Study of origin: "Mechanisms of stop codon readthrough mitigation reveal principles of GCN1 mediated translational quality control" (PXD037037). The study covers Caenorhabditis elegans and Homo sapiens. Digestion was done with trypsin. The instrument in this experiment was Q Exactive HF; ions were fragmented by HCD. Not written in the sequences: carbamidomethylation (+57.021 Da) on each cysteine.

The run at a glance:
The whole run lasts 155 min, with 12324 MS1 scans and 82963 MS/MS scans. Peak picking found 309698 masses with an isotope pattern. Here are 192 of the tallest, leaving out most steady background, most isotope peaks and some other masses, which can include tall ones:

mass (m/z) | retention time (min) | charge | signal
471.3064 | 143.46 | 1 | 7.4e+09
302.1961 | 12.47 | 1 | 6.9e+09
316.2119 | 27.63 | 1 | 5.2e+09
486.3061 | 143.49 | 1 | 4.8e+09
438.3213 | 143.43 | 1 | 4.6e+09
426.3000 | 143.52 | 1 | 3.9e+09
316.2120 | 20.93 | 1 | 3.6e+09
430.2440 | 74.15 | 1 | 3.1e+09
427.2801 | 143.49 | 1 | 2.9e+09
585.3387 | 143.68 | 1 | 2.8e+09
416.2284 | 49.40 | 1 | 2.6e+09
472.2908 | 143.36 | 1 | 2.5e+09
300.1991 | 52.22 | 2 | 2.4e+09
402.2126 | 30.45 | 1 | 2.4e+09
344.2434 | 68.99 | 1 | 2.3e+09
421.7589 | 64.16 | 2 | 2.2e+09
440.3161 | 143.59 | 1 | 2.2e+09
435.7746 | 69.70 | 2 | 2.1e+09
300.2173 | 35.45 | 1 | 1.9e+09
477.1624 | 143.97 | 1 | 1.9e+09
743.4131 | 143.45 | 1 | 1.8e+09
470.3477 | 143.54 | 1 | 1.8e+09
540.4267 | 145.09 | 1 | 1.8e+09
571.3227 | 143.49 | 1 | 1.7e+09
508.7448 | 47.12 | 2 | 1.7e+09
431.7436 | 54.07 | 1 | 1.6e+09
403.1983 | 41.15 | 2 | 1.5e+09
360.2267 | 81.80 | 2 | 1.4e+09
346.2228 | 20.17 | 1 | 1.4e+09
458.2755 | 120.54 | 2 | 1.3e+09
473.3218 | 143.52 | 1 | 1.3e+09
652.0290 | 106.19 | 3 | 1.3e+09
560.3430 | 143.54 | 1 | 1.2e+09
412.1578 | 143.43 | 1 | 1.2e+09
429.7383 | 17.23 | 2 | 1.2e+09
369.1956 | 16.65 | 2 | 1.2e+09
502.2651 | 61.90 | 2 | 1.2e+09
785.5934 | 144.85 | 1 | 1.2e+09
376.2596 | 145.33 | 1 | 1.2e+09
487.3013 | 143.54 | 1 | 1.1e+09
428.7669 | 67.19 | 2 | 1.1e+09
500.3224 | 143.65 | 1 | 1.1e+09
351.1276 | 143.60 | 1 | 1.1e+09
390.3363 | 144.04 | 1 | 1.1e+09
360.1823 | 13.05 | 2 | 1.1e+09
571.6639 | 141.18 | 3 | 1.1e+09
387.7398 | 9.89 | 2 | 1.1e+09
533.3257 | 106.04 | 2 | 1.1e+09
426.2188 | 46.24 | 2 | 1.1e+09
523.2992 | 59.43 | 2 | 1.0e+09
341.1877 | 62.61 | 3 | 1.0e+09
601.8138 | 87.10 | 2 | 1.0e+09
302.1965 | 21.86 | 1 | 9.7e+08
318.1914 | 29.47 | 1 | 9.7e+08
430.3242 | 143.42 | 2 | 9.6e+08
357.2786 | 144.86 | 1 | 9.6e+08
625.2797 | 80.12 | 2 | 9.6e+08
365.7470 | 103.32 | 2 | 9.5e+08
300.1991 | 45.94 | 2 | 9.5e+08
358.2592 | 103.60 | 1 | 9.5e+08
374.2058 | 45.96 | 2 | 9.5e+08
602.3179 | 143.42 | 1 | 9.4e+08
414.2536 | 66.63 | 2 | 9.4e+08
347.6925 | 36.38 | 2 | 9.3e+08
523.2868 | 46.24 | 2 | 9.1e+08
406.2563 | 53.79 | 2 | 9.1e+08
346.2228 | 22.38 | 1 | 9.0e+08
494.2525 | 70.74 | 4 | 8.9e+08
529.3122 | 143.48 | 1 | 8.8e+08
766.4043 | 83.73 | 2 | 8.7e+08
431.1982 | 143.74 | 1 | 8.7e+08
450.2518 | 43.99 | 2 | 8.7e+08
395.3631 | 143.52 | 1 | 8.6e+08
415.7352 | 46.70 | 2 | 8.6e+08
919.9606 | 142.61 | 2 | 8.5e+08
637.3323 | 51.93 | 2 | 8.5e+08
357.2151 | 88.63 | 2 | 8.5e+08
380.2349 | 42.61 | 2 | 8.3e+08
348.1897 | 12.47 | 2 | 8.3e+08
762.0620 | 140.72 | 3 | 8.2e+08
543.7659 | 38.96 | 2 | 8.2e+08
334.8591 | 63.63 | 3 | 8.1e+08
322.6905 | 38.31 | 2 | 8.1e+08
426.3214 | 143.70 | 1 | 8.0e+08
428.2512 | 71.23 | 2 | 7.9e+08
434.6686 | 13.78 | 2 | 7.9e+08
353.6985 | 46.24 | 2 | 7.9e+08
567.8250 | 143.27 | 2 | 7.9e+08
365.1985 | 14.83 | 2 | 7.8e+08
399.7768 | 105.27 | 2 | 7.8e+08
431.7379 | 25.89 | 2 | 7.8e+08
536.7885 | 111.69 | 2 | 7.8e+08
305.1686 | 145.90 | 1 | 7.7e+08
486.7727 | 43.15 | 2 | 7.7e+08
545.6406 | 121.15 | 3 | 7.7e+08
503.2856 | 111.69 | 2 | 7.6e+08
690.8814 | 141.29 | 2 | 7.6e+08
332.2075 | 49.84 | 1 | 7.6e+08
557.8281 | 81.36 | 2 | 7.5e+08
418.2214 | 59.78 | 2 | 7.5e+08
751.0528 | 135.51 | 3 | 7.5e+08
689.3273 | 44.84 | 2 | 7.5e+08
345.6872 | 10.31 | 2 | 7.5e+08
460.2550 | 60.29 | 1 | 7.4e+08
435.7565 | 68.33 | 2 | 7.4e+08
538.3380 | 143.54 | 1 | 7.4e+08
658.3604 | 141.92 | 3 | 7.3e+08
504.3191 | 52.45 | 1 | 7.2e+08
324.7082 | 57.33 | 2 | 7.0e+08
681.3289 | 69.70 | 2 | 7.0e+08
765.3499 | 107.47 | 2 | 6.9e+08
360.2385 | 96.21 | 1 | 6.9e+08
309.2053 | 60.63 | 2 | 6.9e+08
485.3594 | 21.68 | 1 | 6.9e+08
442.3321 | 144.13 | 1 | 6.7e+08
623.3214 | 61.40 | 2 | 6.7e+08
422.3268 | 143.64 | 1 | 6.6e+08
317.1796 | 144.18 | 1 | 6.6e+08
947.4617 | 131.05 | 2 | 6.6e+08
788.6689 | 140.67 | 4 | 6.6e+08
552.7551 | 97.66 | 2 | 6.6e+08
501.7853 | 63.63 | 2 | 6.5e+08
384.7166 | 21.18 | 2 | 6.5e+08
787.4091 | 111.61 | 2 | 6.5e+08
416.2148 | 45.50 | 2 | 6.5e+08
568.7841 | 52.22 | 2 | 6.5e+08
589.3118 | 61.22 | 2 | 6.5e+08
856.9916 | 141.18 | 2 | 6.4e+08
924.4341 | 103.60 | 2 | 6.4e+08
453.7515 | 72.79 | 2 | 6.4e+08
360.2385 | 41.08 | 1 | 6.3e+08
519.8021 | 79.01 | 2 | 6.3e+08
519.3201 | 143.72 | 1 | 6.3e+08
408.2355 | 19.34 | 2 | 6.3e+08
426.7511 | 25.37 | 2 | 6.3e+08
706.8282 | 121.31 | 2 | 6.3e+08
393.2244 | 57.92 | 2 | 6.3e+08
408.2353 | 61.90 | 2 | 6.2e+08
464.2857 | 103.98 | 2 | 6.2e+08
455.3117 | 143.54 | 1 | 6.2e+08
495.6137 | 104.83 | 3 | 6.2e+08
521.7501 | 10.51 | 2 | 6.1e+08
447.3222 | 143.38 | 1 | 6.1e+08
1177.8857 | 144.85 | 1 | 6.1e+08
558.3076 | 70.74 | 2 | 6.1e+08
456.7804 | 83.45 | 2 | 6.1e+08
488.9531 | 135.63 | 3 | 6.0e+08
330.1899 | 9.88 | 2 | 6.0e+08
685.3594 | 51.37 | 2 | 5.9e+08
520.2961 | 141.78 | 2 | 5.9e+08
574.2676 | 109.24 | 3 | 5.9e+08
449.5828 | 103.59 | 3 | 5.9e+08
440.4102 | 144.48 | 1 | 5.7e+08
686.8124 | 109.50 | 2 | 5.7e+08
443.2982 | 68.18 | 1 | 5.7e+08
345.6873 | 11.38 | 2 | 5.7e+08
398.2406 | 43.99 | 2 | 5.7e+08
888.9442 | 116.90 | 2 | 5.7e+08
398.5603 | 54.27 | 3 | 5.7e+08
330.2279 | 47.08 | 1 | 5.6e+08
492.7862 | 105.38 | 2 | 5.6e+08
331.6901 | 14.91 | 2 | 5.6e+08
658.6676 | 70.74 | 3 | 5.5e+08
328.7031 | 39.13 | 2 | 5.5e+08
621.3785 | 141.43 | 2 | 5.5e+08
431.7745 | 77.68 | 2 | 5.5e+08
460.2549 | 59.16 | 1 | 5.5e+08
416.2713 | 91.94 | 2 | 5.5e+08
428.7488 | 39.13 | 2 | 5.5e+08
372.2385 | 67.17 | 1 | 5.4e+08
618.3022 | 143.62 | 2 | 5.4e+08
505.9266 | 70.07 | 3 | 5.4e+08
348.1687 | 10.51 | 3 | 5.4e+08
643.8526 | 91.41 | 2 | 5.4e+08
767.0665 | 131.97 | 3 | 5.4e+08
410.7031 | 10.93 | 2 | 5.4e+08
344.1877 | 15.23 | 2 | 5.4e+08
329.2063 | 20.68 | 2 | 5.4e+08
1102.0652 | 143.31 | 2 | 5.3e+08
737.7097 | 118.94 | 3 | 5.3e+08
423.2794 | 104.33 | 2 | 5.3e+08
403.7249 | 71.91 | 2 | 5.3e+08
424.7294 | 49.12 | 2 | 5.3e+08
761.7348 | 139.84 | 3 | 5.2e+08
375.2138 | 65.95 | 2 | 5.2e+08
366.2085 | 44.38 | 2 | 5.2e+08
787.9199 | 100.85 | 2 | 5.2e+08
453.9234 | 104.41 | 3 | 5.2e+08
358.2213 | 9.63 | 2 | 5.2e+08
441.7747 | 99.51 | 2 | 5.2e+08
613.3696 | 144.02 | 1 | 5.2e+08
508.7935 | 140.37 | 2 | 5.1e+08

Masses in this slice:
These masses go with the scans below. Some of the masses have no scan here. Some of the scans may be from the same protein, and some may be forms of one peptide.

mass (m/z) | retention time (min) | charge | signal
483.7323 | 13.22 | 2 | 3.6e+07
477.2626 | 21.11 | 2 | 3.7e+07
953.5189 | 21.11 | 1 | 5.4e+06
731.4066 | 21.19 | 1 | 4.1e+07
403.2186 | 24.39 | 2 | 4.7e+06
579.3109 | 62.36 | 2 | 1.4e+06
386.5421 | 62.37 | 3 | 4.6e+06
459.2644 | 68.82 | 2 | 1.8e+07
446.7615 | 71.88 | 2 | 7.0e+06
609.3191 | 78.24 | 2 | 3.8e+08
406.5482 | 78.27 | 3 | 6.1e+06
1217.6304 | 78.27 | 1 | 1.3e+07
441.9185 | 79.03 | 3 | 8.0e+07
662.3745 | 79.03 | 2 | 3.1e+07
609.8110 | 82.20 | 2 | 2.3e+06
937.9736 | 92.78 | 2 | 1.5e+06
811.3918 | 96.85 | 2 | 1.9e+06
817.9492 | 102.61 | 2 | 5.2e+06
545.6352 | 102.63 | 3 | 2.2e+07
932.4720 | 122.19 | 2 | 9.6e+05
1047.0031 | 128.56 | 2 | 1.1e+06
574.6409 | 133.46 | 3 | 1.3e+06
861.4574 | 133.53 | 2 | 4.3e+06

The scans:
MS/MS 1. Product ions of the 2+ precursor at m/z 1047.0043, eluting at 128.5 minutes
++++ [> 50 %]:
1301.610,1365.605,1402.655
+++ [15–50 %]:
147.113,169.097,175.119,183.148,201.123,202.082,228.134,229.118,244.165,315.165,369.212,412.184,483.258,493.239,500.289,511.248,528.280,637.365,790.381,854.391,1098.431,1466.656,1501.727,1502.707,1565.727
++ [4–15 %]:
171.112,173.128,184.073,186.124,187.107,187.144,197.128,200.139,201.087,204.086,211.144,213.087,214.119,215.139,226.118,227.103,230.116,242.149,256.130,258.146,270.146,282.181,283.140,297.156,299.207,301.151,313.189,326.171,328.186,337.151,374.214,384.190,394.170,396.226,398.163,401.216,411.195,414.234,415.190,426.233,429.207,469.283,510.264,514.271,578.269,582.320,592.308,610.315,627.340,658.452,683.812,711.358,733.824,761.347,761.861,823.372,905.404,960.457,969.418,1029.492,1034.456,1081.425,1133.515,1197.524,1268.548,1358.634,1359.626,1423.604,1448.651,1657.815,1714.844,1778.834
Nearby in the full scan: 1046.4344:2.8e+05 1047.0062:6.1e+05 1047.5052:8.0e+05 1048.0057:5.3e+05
Likeliest peptide: SNIGGVVTPAVEDFEGM[+15.9949]AQR
Confidence: 0.98
Fragment matches: 175.12 y1+ +R, 374.21 y3+ +AQ, 578.27 y5+ +GM[+15.9949], 854.39 y7+ +FE, 969.42 y8+ +D, 1098.43 y9+ +E, 1197.52 y10+ +V, 1268.55 y11+ +A, 1365.61 y12+ +P, 1466.66 y13+ +T, 733.82 y13++, 1565.73 y14+ +V, 1778.83 y17+ +GGV, 202.08 b2+ +SN, 315.17 b3+ +I, 429.21 b5+ +GG, 528.28 b6+ +V, 627.34 b7+ +V, 514.27 y5-CH4SO+, 790.38 y7-CH4SO+, 905.40 y8-CH4SO+, 1034.46 y9-CH4SO+, 1081.43 y9-NH3+, 1133.52 y10-CH4SO+, 1301.61 y12-CH4SO+, 1402.66 y13-CH4SO+, 1448.65 y13-H2O+, 1501.73 y14-CH4SO+, 1657.82 y16-CH4SO+, 1714.84 y17-CH4SO+, 184.07 b2-H2O+, 297.16 b3-H2O+, 411.20 b5-H2O+, 412.18 b5-NH3+, 510.26 b6-H2O+, 511.25 b6-NH3+, 610.32 b7-NH3+, 711.36 b8-NH3+, 401.22 a5+, 214.12 internal-GGV, 228.13 internal-IGG, 270.15 internal-TPA, 313.19 internal-GGVV, 369.21 internal-VTPA

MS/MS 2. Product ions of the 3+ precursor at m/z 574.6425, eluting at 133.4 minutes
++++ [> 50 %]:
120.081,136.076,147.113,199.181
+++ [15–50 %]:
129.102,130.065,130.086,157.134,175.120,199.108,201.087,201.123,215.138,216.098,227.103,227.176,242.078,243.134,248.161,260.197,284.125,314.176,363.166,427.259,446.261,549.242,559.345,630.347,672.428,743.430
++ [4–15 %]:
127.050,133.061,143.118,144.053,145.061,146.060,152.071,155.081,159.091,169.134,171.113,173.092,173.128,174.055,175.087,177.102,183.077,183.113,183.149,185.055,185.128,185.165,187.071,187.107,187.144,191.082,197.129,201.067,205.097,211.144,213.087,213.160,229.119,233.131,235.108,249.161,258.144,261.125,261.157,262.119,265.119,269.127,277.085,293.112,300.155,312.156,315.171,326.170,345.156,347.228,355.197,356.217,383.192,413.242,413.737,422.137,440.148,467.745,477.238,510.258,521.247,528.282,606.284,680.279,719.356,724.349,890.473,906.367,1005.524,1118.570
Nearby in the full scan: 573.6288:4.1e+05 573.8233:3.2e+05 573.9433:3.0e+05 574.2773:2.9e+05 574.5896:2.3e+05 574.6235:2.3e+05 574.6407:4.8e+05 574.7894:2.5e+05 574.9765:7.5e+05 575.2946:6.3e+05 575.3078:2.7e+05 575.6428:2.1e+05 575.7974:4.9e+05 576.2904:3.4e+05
Likeliest peptide: IIEAIYEM[+15.9949]LGPEVTK
Confidence: 0.99
Fragment matches: 147.11 y1+ +K, 248.16 y2+ +T, 347.23 y3+ +V, 630.35 y6+ +GPE, 743.43 y7+ +L, 890.47 y8+ +M[+15.9949], 510.26 y9++ +E, 227.18 b2+ +II, 356.22 b3+ +E, 427.26 b4+ +A, 129.10 y1-H2O+, 130.09 y1-NH3+, 1118.57 y10-CH4SO+, 199.18 a2+, 284.13 internal-GPE, 326.17 internal-PEV, 383.19 internal-GPEV, 422.14 internal-YEM[+15.9949]-H2O, 440.15 internal-YEM[+15.9949], 477.24 internal-EAIY, 136.08 imm Y

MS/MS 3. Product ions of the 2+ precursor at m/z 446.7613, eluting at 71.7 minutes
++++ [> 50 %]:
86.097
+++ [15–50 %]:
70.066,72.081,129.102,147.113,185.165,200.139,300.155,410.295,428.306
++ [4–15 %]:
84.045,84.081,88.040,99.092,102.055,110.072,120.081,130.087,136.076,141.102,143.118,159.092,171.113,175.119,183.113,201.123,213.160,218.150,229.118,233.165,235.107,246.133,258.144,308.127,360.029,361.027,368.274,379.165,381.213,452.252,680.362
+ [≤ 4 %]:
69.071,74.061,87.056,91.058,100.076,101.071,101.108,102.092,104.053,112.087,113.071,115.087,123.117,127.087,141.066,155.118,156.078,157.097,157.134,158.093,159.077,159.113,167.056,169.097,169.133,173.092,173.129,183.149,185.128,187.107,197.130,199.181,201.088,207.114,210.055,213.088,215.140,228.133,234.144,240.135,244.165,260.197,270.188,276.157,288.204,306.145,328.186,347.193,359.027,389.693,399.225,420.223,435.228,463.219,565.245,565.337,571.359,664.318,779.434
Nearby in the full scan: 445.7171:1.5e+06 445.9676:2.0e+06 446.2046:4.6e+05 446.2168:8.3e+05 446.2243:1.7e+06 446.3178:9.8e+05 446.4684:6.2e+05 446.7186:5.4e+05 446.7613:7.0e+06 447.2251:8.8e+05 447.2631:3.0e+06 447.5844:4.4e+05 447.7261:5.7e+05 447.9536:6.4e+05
Likeliest peptide: LVDIAYAK
Confidence: 0.99
Fragment matches: 147.11 y1+ +K, 218.15 y2+ +A, 381.21 y3+ +Y, 452.25 y4+ +A, 565.34 y5+ +I, 680.36 y6+ +D, 779.43 y7+ +V, 213.16 b2+ +LV, 328.19 b3+ +D, 129.10 y1-H2O+, 130.09 y1-NH3+, 200.14 y2-H2O+, 201.12 y2-NH3+, 435.23 y4-NH3+, 185.17 a2+, 157.13 internal-IA-CO, 185.13 internal-IA, 207.11 internal-AY-CO, 229.12 internal-DI, 235.11 internal-AY, 300.16 internal-DIA, 306.15 internal-AYA, 399.23 internal-VDIA, 463.22 internal-DIAY, 72.08 imm V, 84.08 imm K-NH3, 86.10 imm L/I, 88.04 imm D, 101.11 imm K, 136.08 imm Y

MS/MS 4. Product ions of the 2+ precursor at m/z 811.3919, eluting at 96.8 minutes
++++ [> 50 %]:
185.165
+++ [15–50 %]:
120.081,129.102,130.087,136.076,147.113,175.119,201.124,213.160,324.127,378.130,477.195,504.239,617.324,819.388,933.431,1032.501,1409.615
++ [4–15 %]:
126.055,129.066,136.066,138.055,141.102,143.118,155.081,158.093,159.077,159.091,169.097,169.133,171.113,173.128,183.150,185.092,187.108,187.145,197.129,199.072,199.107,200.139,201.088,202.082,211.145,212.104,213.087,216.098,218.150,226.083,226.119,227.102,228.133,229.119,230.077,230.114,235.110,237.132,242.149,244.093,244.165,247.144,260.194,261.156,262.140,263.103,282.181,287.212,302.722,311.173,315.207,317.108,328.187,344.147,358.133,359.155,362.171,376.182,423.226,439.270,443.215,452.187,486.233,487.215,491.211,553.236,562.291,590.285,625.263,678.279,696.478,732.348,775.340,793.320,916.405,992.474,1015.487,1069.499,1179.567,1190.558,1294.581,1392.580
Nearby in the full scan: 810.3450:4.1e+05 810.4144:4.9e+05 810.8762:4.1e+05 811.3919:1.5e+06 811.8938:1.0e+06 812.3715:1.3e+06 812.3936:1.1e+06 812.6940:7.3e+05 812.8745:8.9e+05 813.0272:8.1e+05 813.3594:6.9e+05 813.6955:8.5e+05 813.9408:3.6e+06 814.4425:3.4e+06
Likeliest peptide: VIDDFVNSDLQNDK
Confidence: 0.99
Fragment matches: 147.11 y1+ +K, 262.14 y2+ +D, 376.18 y3+ +N, 504.24 y4+ +Q, 617.32 y5+ +L, 732.35 y6+ +D, 819.39 y7+ +S, 933.43 y8+ +N, 1032.50 y9+ +V, 1179.57 y10+ +F, 1294.58 y11+ +D, 1409.62 y12+ +D, 213.16 b2+ +VI, 328.19 b3+ +D, 443.22 b4+ +D, 590.29 b5+ +F, 129.10 y1-H2O+, 130.09 y1-NH3+, 359.16 y3-NH3+, 486.23 y4-H2O+, 487.22 y4-NH3+, 916.41 y8-NH3+, 1392.58 y12-NH3+, 185.17 a2+, 562.29 a5+, 201.12 internal-ID-CO, 202.08 internal-NS, 229.12 internal-ID, 230.08 internal-ND, 235.11 internal-DF-CO, 242.15 internal-LQ, 247.14 internal-FV, 263.10 internal-DF, 317.11 internal-NSD, 344.15 internal-IDD, 358.13 internal-QND, 362.17 internal-DFV, 378.13 internal-DDF, 477.20 internal-DDFV, 491.21 internal-IDDF, 120.08 imm F

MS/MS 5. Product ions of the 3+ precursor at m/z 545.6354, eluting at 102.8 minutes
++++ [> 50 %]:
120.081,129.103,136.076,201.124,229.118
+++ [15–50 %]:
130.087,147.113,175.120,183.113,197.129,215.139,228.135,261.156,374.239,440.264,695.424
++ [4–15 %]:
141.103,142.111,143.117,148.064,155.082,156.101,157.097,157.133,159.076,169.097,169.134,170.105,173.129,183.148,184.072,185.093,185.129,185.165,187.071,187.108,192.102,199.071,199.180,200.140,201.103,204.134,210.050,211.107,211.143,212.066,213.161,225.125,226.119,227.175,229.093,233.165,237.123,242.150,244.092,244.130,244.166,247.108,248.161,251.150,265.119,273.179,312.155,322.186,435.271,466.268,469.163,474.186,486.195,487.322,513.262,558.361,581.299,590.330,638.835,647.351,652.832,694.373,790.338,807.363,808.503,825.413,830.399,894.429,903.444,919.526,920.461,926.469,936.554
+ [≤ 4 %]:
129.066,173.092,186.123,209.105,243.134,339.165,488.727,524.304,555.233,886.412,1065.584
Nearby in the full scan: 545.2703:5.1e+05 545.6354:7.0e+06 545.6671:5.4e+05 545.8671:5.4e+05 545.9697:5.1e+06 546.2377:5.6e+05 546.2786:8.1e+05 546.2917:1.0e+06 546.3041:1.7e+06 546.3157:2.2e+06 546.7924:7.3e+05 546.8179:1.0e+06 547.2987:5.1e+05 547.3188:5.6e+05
Likeliest peptide: VELNNEQIHALLNK
Confidence: 0.99
Fragment matches: 147.11 y1+ +K, 261.16 y2+ +N, 374.24 y3+ +L, 487.32 y4+ +L, 244.17 y4++, 558.36 y5+ +A, 695.42 y6+ +H, 808.50 y7+ +I, 936.55 y8+ +Q, 590.33 y10++ +NE, 647.35 y11++ +N, 229.12 b2+ +VE, 129.10 y1-H2O+, 130.09 y1-NH3+, 244.13 y2-NH3+, 919.53 y8-NH3+, 524.30 y9-H2O++, 638.84 y11-NH3++, 211.11 b2-H2O+, 201.12 a2+, 322.19 internal-IHA, 435.27 internal-IHAL, 486.20 internal-NNEQ

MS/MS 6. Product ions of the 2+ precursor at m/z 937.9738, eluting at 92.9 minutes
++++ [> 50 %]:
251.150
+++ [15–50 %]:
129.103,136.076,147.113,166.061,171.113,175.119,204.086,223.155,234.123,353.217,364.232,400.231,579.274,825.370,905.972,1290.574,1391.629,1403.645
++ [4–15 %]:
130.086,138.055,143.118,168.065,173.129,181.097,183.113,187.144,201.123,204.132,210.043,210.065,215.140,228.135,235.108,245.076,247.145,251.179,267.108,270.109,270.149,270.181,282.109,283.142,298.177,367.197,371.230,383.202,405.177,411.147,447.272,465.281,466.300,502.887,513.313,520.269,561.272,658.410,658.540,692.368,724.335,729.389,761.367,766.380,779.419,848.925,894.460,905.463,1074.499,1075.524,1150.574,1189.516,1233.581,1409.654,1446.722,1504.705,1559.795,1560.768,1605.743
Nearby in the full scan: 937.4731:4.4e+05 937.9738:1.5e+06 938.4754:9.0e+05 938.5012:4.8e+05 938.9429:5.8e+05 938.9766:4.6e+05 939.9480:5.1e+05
Likeliest peptide: AVVTITTDTEDSEIPQR
Confidence: 0.99
Fragment matches: 175.12 y1+ +R, 400.23 y3+ +PQ, 513.31 y4+ +I, 729.39 y6+ +SE, 1074.50 y9+ +TED, 1189.52 y10+ +D, 1290.57 y11+ +T, 1391.63 y12+ +T, 1504.71 y13+ +I, 1605.74 y14+ +T, 171.11 b2+ +AV, 270.18 b3+ +V, 371.23 b4+ +T, 1233.58 b12+, 383.20 y3-NH3+, 353.22 b4-H2O+, 466.30 b5-H2O+, 143.12 a2+
Looks chimeric with: IHLTLENDITGM[+15.9949]QGTSK (2+, m/z 937.47): 147.11 y1+, 251.15 b2+, 364.23 b3+, 465.28 b4+, 520.27 y5+, 825.37 y8+, 1409.65 y13+

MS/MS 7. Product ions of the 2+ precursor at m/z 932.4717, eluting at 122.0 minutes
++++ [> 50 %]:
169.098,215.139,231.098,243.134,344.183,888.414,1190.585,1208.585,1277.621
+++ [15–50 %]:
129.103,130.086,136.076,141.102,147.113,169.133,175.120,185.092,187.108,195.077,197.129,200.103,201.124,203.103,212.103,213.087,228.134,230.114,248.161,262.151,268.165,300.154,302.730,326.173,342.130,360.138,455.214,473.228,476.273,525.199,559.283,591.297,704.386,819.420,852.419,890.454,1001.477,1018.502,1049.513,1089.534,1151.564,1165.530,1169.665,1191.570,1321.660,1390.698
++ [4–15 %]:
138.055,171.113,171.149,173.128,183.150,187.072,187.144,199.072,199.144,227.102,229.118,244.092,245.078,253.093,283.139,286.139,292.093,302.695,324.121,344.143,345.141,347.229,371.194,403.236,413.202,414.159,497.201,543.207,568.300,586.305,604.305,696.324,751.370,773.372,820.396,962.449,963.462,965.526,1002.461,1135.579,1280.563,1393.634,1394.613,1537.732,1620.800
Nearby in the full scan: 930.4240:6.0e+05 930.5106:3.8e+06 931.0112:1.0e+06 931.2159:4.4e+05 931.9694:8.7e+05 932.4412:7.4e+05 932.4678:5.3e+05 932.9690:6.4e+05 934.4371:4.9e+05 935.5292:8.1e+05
Likeliest peptide: unassigned
Some peaks fit a peptide that may have been co-isolated: LETELSTAQADLDEVTK (2+, m/z 931.97): 147.11 y1+, 243.13 b2+, 248.16 y2+, 344.18 b3+, 347.23 y3+, 473.23 b4+, 476.27 y4+, 586.31 b5+, 591.30 y5+, 704.39 y6+, 1018.50 y9+, 1190.59 y11+, 1277.62 y12+, 1390.70 y13+, 1620.80 y15+

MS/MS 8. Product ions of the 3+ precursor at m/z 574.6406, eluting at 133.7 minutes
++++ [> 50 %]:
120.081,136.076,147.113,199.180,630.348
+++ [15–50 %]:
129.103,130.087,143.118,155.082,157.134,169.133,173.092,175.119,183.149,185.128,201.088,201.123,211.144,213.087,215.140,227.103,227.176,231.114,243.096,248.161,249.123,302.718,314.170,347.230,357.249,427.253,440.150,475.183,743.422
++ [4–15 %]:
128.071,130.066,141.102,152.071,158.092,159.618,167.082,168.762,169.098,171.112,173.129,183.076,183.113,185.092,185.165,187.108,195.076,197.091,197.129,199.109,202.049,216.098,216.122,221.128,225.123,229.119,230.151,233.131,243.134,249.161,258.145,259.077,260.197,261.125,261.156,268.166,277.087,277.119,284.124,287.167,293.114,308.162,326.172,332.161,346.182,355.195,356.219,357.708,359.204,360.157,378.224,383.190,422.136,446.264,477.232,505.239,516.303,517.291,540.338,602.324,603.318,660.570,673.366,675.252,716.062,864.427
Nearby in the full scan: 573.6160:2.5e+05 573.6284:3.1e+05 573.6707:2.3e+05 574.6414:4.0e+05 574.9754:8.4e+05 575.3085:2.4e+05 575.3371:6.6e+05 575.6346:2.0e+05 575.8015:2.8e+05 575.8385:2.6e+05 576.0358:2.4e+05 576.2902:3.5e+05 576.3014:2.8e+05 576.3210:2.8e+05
The same precursor as scan 2 and at about the same time. Recurring here: scan 2's b2+, b3+, b4+, y1+, y2+, y3+, y6+ and y7+.
Likeliest peptide: IIEAIYEM[+15.9949]LGPEVTK
Confidence: 0.99
Fragment matches: 147.11 y1+ +K, 248.16 y2+ +T, 347.23 y3+ +V, 287.17 y5++ +PE, 630.35 y6+ +G, 743.42 y7+ +L, 227.18 b2+ +II, 356.22 b3+ +E, 427.25 b4+ +A, 540.34 b5+ +I, 129.10 y1-H2O+, 130.09 y1-NH3+, 230.15 y2-H2O+, 199.18 a2+, 268.17 internal-LGP, 284.12 internal-GPE, 308.16 internal-PEV-H2O, 314.17 internal-IEA, 326.17 internal-PEV, 383.19 internal-GPEV, 422.14 internal-YEM[+15.9949]-H2O, 440.15 internal-YEM[+15.9949], 477.23 internal-EAIY, 136.08 imm Y

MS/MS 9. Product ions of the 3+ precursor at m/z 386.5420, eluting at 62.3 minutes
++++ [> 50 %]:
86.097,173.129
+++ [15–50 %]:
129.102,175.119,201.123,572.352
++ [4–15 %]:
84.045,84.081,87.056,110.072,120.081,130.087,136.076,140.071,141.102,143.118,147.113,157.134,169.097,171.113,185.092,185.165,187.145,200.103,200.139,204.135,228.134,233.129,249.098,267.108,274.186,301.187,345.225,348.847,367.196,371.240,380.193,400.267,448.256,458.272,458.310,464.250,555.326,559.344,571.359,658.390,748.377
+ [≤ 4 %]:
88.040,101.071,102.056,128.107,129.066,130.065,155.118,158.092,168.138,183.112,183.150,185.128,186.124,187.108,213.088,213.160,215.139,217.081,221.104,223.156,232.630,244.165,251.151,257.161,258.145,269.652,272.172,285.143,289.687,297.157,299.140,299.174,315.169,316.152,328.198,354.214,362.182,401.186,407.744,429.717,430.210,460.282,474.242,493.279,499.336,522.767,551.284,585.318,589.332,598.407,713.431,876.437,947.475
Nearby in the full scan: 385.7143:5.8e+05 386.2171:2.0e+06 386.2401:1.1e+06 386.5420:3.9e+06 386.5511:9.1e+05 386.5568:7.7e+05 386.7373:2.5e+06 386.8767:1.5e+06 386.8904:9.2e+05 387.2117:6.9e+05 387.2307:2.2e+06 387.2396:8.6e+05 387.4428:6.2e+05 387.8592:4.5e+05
Likeliest peptide: LPAQYHFGPK
Confidence: 0.99
Fragment matches: 147.11 y1+ +K, 244.17 y2+ +P, 301.19 y3+ +G, 448.26 y4+ +F, 585.32 y5+ +H, 748.38 y6+ +Y, 876.44 y7+ +Q, 947.48 y8+ +A, 474.24 y8++, 522.77 y9++ +P, 348.85 y9+++, 129.10 y1-H2O+, 130.09 y1-NH3+, 430.21 y7-NH3++, 183.15 a2+, 297.16 internal-PAQ, 84.05 imm Q-NH3, 84.08 imm K-NH3, 86.10 imm L/I, 101.07 imm Q, 110.07 imm H, 120.08 imm F, 136.08 imm Y
Looks chimeric with: IEHILSPYGK (3+, m/z 386.22): 204.14 y2+, 367.20 y3+, 380.19 b3+, 464.25 y4+, 493.28 b4+, 551.28 y5+

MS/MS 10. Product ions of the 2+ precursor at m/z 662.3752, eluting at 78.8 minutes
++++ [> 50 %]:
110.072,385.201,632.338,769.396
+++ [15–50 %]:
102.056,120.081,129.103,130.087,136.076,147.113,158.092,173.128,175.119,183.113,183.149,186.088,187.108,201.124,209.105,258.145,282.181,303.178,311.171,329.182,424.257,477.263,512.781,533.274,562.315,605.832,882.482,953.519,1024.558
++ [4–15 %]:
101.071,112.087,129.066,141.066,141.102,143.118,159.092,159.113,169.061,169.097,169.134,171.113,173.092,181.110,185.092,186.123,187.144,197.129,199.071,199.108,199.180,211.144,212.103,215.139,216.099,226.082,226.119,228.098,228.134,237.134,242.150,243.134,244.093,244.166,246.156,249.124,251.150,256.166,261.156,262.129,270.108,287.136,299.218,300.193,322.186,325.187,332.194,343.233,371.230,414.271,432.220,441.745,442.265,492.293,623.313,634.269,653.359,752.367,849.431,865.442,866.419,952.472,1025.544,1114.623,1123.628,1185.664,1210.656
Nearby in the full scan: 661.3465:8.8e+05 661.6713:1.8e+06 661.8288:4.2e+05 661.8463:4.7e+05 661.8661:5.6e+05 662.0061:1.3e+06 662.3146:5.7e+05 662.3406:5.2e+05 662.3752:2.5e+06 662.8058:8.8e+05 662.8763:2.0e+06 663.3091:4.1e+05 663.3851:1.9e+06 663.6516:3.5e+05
Likeliest peptide: ISVAALHVTEGAR
Confidence: 0.99
Fragment matches: 175.12 y1+ +R, 246.16 y2+ +A, 303.18 y3+ +G, 432.22 y4+ +E, 533.27 y5+ +T, 632.34 y6+ +V, 769.40 y7+ +H, 385.20 y7++, 882.48 y8+ +L, 441.75 y8++, 953.52 y9+ +A, 477.26 y9++, 1024.56 y10+ +A, 512.78 y10++, 1123.63 y11+ +V, 562.32 y11++, 1210.66 y12+ +S, 605.83 y12++, 201.12 b2+ +IS, 300.19 b3+ +V, 371.23 b4+ +A, 442.27 b5+ +A, 158.09 y1-NH3+, 752.37 y7-NH3+, 183.11 b2-H2O+, 282.18 b3-H2O+, 424.26 b5-H2O+, 173.13 a2+, 343.23 a4+, 414.27 a5+, 101.07 internal-GA-CO, 129.07 internal-GA, 143.12 internal-VA-CO, 159.11 internal-SV-CO, 169.10 internal-SV-H2O, 171.11 internal-VA, 187.11 internal-SV, 237.13 internal-HV, 242.15 internal-VAA, 251.15 internal-LH, 256.17 internal-AAL, 258.15 internal-SVA, 322.19 internal-ALH, 329.18 internal-SVAA, 102.06 imm E, 110.07 imm H, 112.09 imm R-NH3

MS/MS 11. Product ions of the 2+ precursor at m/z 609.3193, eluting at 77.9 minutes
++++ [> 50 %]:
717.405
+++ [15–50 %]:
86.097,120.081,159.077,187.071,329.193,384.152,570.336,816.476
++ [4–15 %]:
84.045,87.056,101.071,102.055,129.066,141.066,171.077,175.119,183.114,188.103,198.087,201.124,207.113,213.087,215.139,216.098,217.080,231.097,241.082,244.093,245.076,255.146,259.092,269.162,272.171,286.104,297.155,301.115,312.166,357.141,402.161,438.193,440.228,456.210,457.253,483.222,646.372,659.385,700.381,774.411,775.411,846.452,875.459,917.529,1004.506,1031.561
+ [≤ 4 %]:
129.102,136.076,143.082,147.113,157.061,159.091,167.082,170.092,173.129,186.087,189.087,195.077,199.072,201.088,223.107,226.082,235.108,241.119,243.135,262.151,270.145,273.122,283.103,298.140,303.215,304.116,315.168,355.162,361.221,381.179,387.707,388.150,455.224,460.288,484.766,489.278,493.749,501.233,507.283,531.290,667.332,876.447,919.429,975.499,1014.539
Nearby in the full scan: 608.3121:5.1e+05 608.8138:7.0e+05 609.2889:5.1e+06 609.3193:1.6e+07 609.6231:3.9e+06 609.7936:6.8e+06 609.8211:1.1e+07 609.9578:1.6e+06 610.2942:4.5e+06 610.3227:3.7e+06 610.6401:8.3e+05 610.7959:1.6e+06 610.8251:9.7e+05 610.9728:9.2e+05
Likeliest peptide: GENTVFLQGPR
Confidence: 0.99
Fragment matches: 175.12 y1+ +R, 272.17 y2+ +P, 329.19 y3+ +G, 457.25 y4+ +Q, 570.34 y5+ +L, 717.41 y6+ +F, 816.48 y7+ +V, 917.53 y8+ +T, 1031.56 y9+ +N, 187.07 b2+ +GE, 301.12 b3+ +N, 402.16 b4+ +T, 501.23 b5+ +V, 255.15 y2-NH3+, 312.17 y3-NH3+, 440.23 y4-NH3+, 700.38 y6-NH3+, 1014.54 y9-NH3+, 507.28 y9-H2O++, 283.10 b3-H2O+, 384.15 b4-H2O+, 483.22 b5-H2O+, 159.08 a2+, 273.12 a3+, 173.13 internal-TV-CO, 183.11 internal-TV-H2O, 186.09 internal-QG, 188.10 internal-NT-CO, 198.09 internal-NT-H2O, 201.12 internal-TV, 216.10 internal-NT, 226.08 internal-EN-H2O, 244.09 internal-EN, 297.16 internal-NTV-H2O, 315.17 internal-NTV, 84.05 imm E-H2O, 86.10 imm L/I, 87.06 imm N, 101.07 imm Q, 102.06 imm E, 120.08 imm F

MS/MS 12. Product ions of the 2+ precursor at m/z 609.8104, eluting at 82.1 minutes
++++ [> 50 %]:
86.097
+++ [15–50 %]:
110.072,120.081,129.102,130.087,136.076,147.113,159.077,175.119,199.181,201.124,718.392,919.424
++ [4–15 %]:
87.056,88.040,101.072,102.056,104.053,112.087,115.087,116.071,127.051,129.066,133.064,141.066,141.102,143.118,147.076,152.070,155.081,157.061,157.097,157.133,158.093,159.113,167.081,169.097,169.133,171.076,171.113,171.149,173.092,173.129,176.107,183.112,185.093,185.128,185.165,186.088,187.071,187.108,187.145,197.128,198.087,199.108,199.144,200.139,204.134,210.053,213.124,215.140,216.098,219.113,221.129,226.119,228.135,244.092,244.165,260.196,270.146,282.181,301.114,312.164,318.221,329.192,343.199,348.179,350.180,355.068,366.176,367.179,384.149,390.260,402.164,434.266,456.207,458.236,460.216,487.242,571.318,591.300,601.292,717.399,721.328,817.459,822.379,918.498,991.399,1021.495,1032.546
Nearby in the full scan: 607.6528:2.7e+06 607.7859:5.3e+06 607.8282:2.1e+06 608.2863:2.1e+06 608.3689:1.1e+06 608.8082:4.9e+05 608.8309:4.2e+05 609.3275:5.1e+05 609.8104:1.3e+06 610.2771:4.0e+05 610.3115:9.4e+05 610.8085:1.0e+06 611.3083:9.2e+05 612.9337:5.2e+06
Compared with scan 11, this peptide measures about 0.98 Da heavier. Shared peaks include that scan's b2+, b3+, b4+, y1+ and y3+. Shifted by that mass: that scan's y4+ to 458.24, y5+ to 571.32, y6+ to 718.39, y7+ to 817.46, y8+ to 918.50.
Likeliest peptide: GENTVFLQ[+0.9840]GPR
Confidence: 0.99
Fragment matches: 175.12 y1+ +R, 329.19 y3+ +GP, 458.24 y4+ +Q[+0.9840], 571.32 y5+ +L, 718.39 y6+ +F, 817.46 y7+ +V, 918.50 y8+ +T, 1032.55 y9+ +N, 187.07 b2+ +GE, 301.11 b3+ +N, 402.16 b4+ +T, 158.09 y1-NH3+, 312.16 y3-NH3+, 384.15 b4-H2O+, 159.08 a2+, 601.29 precursor-NH3++, 86.10 imm L/I, 87.06 imm N, 102.06 imm E, 112.09 imm R-NH3, 120.08 imm F

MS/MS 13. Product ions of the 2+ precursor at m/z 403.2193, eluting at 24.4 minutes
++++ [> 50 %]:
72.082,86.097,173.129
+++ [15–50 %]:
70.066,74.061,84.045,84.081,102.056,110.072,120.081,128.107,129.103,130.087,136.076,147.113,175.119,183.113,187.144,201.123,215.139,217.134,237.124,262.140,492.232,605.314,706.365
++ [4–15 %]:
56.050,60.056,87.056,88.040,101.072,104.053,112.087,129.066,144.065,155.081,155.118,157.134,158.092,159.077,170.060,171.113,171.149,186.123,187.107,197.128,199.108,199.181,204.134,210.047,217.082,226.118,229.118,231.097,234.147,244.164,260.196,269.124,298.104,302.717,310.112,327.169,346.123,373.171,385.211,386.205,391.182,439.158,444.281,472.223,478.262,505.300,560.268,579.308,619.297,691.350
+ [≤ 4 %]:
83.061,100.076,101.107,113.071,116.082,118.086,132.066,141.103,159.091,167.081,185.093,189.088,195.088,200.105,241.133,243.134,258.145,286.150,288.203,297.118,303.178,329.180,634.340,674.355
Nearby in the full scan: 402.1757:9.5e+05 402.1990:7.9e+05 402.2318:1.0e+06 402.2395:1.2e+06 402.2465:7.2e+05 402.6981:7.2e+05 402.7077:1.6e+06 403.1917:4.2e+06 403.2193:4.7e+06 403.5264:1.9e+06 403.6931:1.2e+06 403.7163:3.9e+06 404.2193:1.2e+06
Likeliest peptide: VTITEDK
Confidence: 0.99
Fragment matches: 147.11 y1+ +K, 262.14 y2+ +D, 391.18 y3+ +E, 492.23 y4+ +T, 605.31 y5+ +I, 706.37 y6+ +T, 201.12 b2+ +VT, 129.10 y1-H2O+, 130.09 y1-NH3+, 373.17 y3-H2O+, 183.11 b2-H2O+, 173.13 a2+, 346.12 internal-TED, 72.08 imm V, 74.06 imm T, 84.05 imm E-H2O, 84.08 imm K-NH3, 86.10 imm L/I, 88.04 imm D, 101.11 imm K, 102.06 imm E

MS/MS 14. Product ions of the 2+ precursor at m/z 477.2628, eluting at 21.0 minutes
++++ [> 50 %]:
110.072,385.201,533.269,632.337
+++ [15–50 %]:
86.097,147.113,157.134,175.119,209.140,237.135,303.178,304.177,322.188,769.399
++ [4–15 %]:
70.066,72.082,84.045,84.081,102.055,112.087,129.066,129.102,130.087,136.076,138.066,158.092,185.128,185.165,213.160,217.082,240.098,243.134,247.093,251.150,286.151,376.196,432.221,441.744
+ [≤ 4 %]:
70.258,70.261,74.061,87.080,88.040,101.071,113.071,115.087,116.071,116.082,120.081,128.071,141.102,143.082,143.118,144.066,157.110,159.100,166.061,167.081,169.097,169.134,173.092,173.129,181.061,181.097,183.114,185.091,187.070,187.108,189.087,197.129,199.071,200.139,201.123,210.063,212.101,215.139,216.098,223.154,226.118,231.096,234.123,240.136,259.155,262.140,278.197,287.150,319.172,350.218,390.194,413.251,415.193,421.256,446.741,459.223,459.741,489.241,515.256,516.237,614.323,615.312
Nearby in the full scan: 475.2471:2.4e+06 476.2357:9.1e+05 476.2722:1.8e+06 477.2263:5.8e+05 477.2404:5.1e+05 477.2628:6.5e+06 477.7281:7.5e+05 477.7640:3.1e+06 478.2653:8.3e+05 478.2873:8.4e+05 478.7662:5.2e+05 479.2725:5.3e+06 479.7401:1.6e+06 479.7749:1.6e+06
Relative to scan 10, this peptide measures about 370.22 Da lighter. The peaks in common include scan 10's y1+, y3+, y4+, y5+, y6+, y7+, y7++ and y8++.
Likeliest peptide: ALHVTEGAR
Confidence: 0.99
Fragment matches: 175.12 y1+ +R, 303.18 y3+ +GA, 432.22 y4+ +E, 533.27 y5+ +T, 632.34 y6+ +V, 769.40 y7+ +H, 385.20 y7++, 441.74 y8++ +L, 185.13 b2+ +AL, 322.19 b3+ +H, 421.26 b4+ +V, 157.11 y1-H2O+, 158.09 y1-NH3+, 286.15 y3-NH3+, 415.19 y4-NH3+, 515.26 y5-H2O+, 516.24 y5-NH3+, 614.32 y6-H2O+, 615.31 y6-NH3+, 376.20 y7-H2O++, 304.18 b3-H2O+, 157.13 a2+, 101.07 internal-GA-CO, 129.07 internal-GA, 173.13 internal-VT-CO, 183.11 internal-VT-H2O, 187.07 internal-EG, 201.12 internal-VT, 209.14 internal-HV-CO, 223.15 internal-LH-CO, 231.10 internal-TE, 237.14 internal-HV, 251.15 internal-LH, 350.22 internal-LHV, 72.08 imm V, 74.06 imm T, 84.05 imm E-H2O, 86.10 imm L/I, 102.06 imm E, 110.07 imm H, 112.09 imm R-NH3

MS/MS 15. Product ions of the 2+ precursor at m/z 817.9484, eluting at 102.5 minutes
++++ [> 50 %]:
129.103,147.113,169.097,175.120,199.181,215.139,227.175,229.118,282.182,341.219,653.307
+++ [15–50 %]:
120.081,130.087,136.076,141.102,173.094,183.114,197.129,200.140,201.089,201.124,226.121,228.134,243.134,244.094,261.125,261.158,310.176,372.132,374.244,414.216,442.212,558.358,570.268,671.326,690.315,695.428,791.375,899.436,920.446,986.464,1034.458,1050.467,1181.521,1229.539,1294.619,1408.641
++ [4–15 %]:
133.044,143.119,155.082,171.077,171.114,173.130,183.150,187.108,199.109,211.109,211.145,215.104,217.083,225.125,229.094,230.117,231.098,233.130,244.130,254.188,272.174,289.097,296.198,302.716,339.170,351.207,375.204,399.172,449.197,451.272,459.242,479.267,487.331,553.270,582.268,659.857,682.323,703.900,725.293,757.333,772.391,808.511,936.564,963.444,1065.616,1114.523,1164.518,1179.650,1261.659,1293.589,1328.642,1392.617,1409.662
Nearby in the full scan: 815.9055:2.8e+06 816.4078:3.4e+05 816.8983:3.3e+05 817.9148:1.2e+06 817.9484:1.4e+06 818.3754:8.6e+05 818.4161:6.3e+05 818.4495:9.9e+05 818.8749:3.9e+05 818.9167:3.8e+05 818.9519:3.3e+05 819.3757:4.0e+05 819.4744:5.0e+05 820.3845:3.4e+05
Same neutral mass as scan 5, at another charge and at about the same time. Recurring here: scan 5's y1+, y2+, y3+, y4+, y5+, y6+, y7+ and y8+.
Likeliest peptide: VELNNEQIHALLNK
Confidence: 0.99
Fragment matches: 147.11 y1+ +K, 261.16 y2+ +N, 374.24 y3+ +L, 487.33 y4+ +L, 558.36 y5+ +A, 695.43 y6+ +H, 808.51 y7+ +I, 936.56 y8+ +Q, 1065.62 y9+ +E, 1179.65 y10+ +N, 703.90 y12++ +LN, 229.12 b2+ +VE, 1261.66 b11+, 129.10 y1-H2O+, 130.09 y1-NH3+, 244.13 y2-NH3+, 211.11 b2-H2O+, 553.27 b5-NH3+, 682.32 b6-NH3+, 201.12 a2+
Looks chimeric with: LINLFNETHQDYK (2+, m/z 817.91): 227.18 b2+, 310.18 y2+, 341.22 b3+, 791.38 y6+, 1034.46 y8+, 1294.62 y10+

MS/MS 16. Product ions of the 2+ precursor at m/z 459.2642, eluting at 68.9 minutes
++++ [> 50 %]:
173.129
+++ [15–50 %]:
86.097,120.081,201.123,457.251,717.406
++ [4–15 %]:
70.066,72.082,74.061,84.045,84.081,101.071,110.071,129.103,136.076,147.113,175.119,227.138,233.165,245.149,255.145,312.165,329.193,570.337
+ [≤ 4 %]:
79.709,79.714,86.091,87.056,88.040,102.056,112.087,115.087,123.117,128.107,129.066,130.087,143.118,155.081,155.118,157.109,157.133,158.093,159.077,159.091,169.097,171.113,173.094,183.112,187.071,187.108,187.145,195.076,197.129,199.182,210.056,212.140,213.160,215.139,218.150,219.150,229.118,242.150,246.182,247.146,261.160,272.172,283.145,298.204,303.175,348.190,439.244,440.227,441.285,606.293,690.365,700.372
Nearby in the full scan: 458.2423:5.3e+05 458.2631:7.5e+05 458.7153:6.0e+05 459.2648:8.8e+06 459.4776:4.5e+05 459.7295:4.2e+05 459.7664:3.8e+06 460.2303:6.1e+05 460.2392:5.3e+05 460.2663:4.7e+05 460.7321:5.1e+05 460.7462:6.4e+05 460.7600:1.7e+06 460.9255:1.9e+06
Relative to scan 11, the neutral mass is about 300.11 Da lighter. Shared peaks include scan 11's y1+, y2+, y3+, y4+, y5+ and y6+. Moved by the same mass: scan 11's b5+ to 201.12 (b2+ here).
Likeliest peptide: TVFLQGPR
Confidence: 0.99
Fragment matches: 175.12 y1+ +R, 272.17 y2+ +P, 329.19 y3+ +G, 457.25 y4+ +Q, 570.34 y5+ +L, 717.41 y6+ +F, 201.12 b2+ +TV, 348.19 b3+ +F, 157.11 y1-H2O+, 158.09 y1-NH3+, 255.15 y2-NH3+, 312.17 y3-NH3+, 439.24 y4-H2O+, 440.23 y4-NH3+, 700.37 y6-NH3+, 183.11 b2-H2O+, 74.06 a1+, 173.13 a2+, 155.08 internal-GP, 219.15 internal-VF-CO, 233.17 internal-FL-CO, 242.15 internal-LQ, 247.15 internal-VF, 261.16 internal-FL, 70.07 imm P, 72.08 imm V, 84.05 imm Q-NH3, 86.10 imm L/I, 101.07 imm Q, 112.09 imm R-NH3, 120.08 imm F

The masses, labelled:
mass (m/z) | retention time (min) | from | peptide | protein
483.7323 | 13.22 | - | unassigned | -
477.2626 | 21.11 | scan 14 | ALHVTEGAR | rpl-18
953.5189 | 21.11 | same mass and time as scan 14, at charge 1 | ALHVTEGAR | rpl-18
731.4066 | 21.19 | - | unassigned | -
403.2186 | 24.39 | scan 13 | VTITEDK | dnj-11
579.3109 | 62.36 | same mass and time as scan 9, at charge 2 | LPAQYHFGPK | OCIA domain-containing protein (O01572)
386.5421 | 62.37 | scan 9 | LPAQYHFGPK | OCIA domain-containing protein (O01572)
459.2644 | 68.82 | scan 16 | TVFLQGPR | rpl-18
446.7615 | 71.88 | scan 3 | LVDIAYAK | dnj-11
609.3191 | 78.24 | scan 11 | GENTVFLQGPR | rpl-18
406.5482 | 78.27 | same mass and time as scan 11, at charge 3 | GENTVFLQGPR | rpl-18
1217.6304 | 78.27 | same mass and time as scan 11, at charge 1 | GENTVFLQGPR | rpl-18
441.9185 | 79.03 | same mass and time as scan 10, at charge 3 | ISVAALHVTEGAR | rpl-18
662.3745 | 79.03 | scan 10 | ISVAALHVTEGAR | rpl-18
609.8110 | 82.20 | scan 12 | GENTVFLQ[+0.9840]GPR | rpl-18
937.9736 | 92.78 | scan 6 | AVVTITTDTEDSEIPQR | npp-23
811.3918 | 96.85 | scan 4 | VIDDFVNSDLQNDK | lin-15B
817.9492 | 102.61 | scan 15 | VELNNEQIHALLNK | OCIA domain-containing protein (O01572)
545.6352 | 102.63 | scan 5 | VELNNEQIHALLNK | OCIA domain-containing protein (O01572)
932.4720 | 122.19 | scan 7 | unassigned | -
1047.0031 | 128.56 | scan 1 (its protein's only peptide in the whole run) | SNIGGVVTPAVEDFEGM[+15.9949]AQR | vps-24 (rests on one peptide)
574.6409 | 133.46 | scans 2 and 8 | IIEAIYEM[+15.9949]LGPEVTK | ncs-2
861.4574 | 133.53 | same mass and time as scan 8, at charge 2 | IIEAIYEM[+15.9949]LGPEVTK | ncs-2

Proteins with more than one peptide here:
- Scans 3 and 13: 2 peptides of DnaJ homolog subfamily C member 2 (dnj-11, Q94216). These scans cover residues 279-286 and 437-443 of its 589 residues.
- Scans 5, 9 and 15: 2 peptides of OCIA domain-containing protein (CELE_F48C1.6, O01572). These scans cover residues 20-33 and 76-85 of its 245 residues.
- Scans 10, 11, 12, 14 and 16: 4 peptides of Large ribosomal subunit protein eL18 (rpl-18, O45946). These scans cover residues 98-110 and 133-143 of its 188 residues.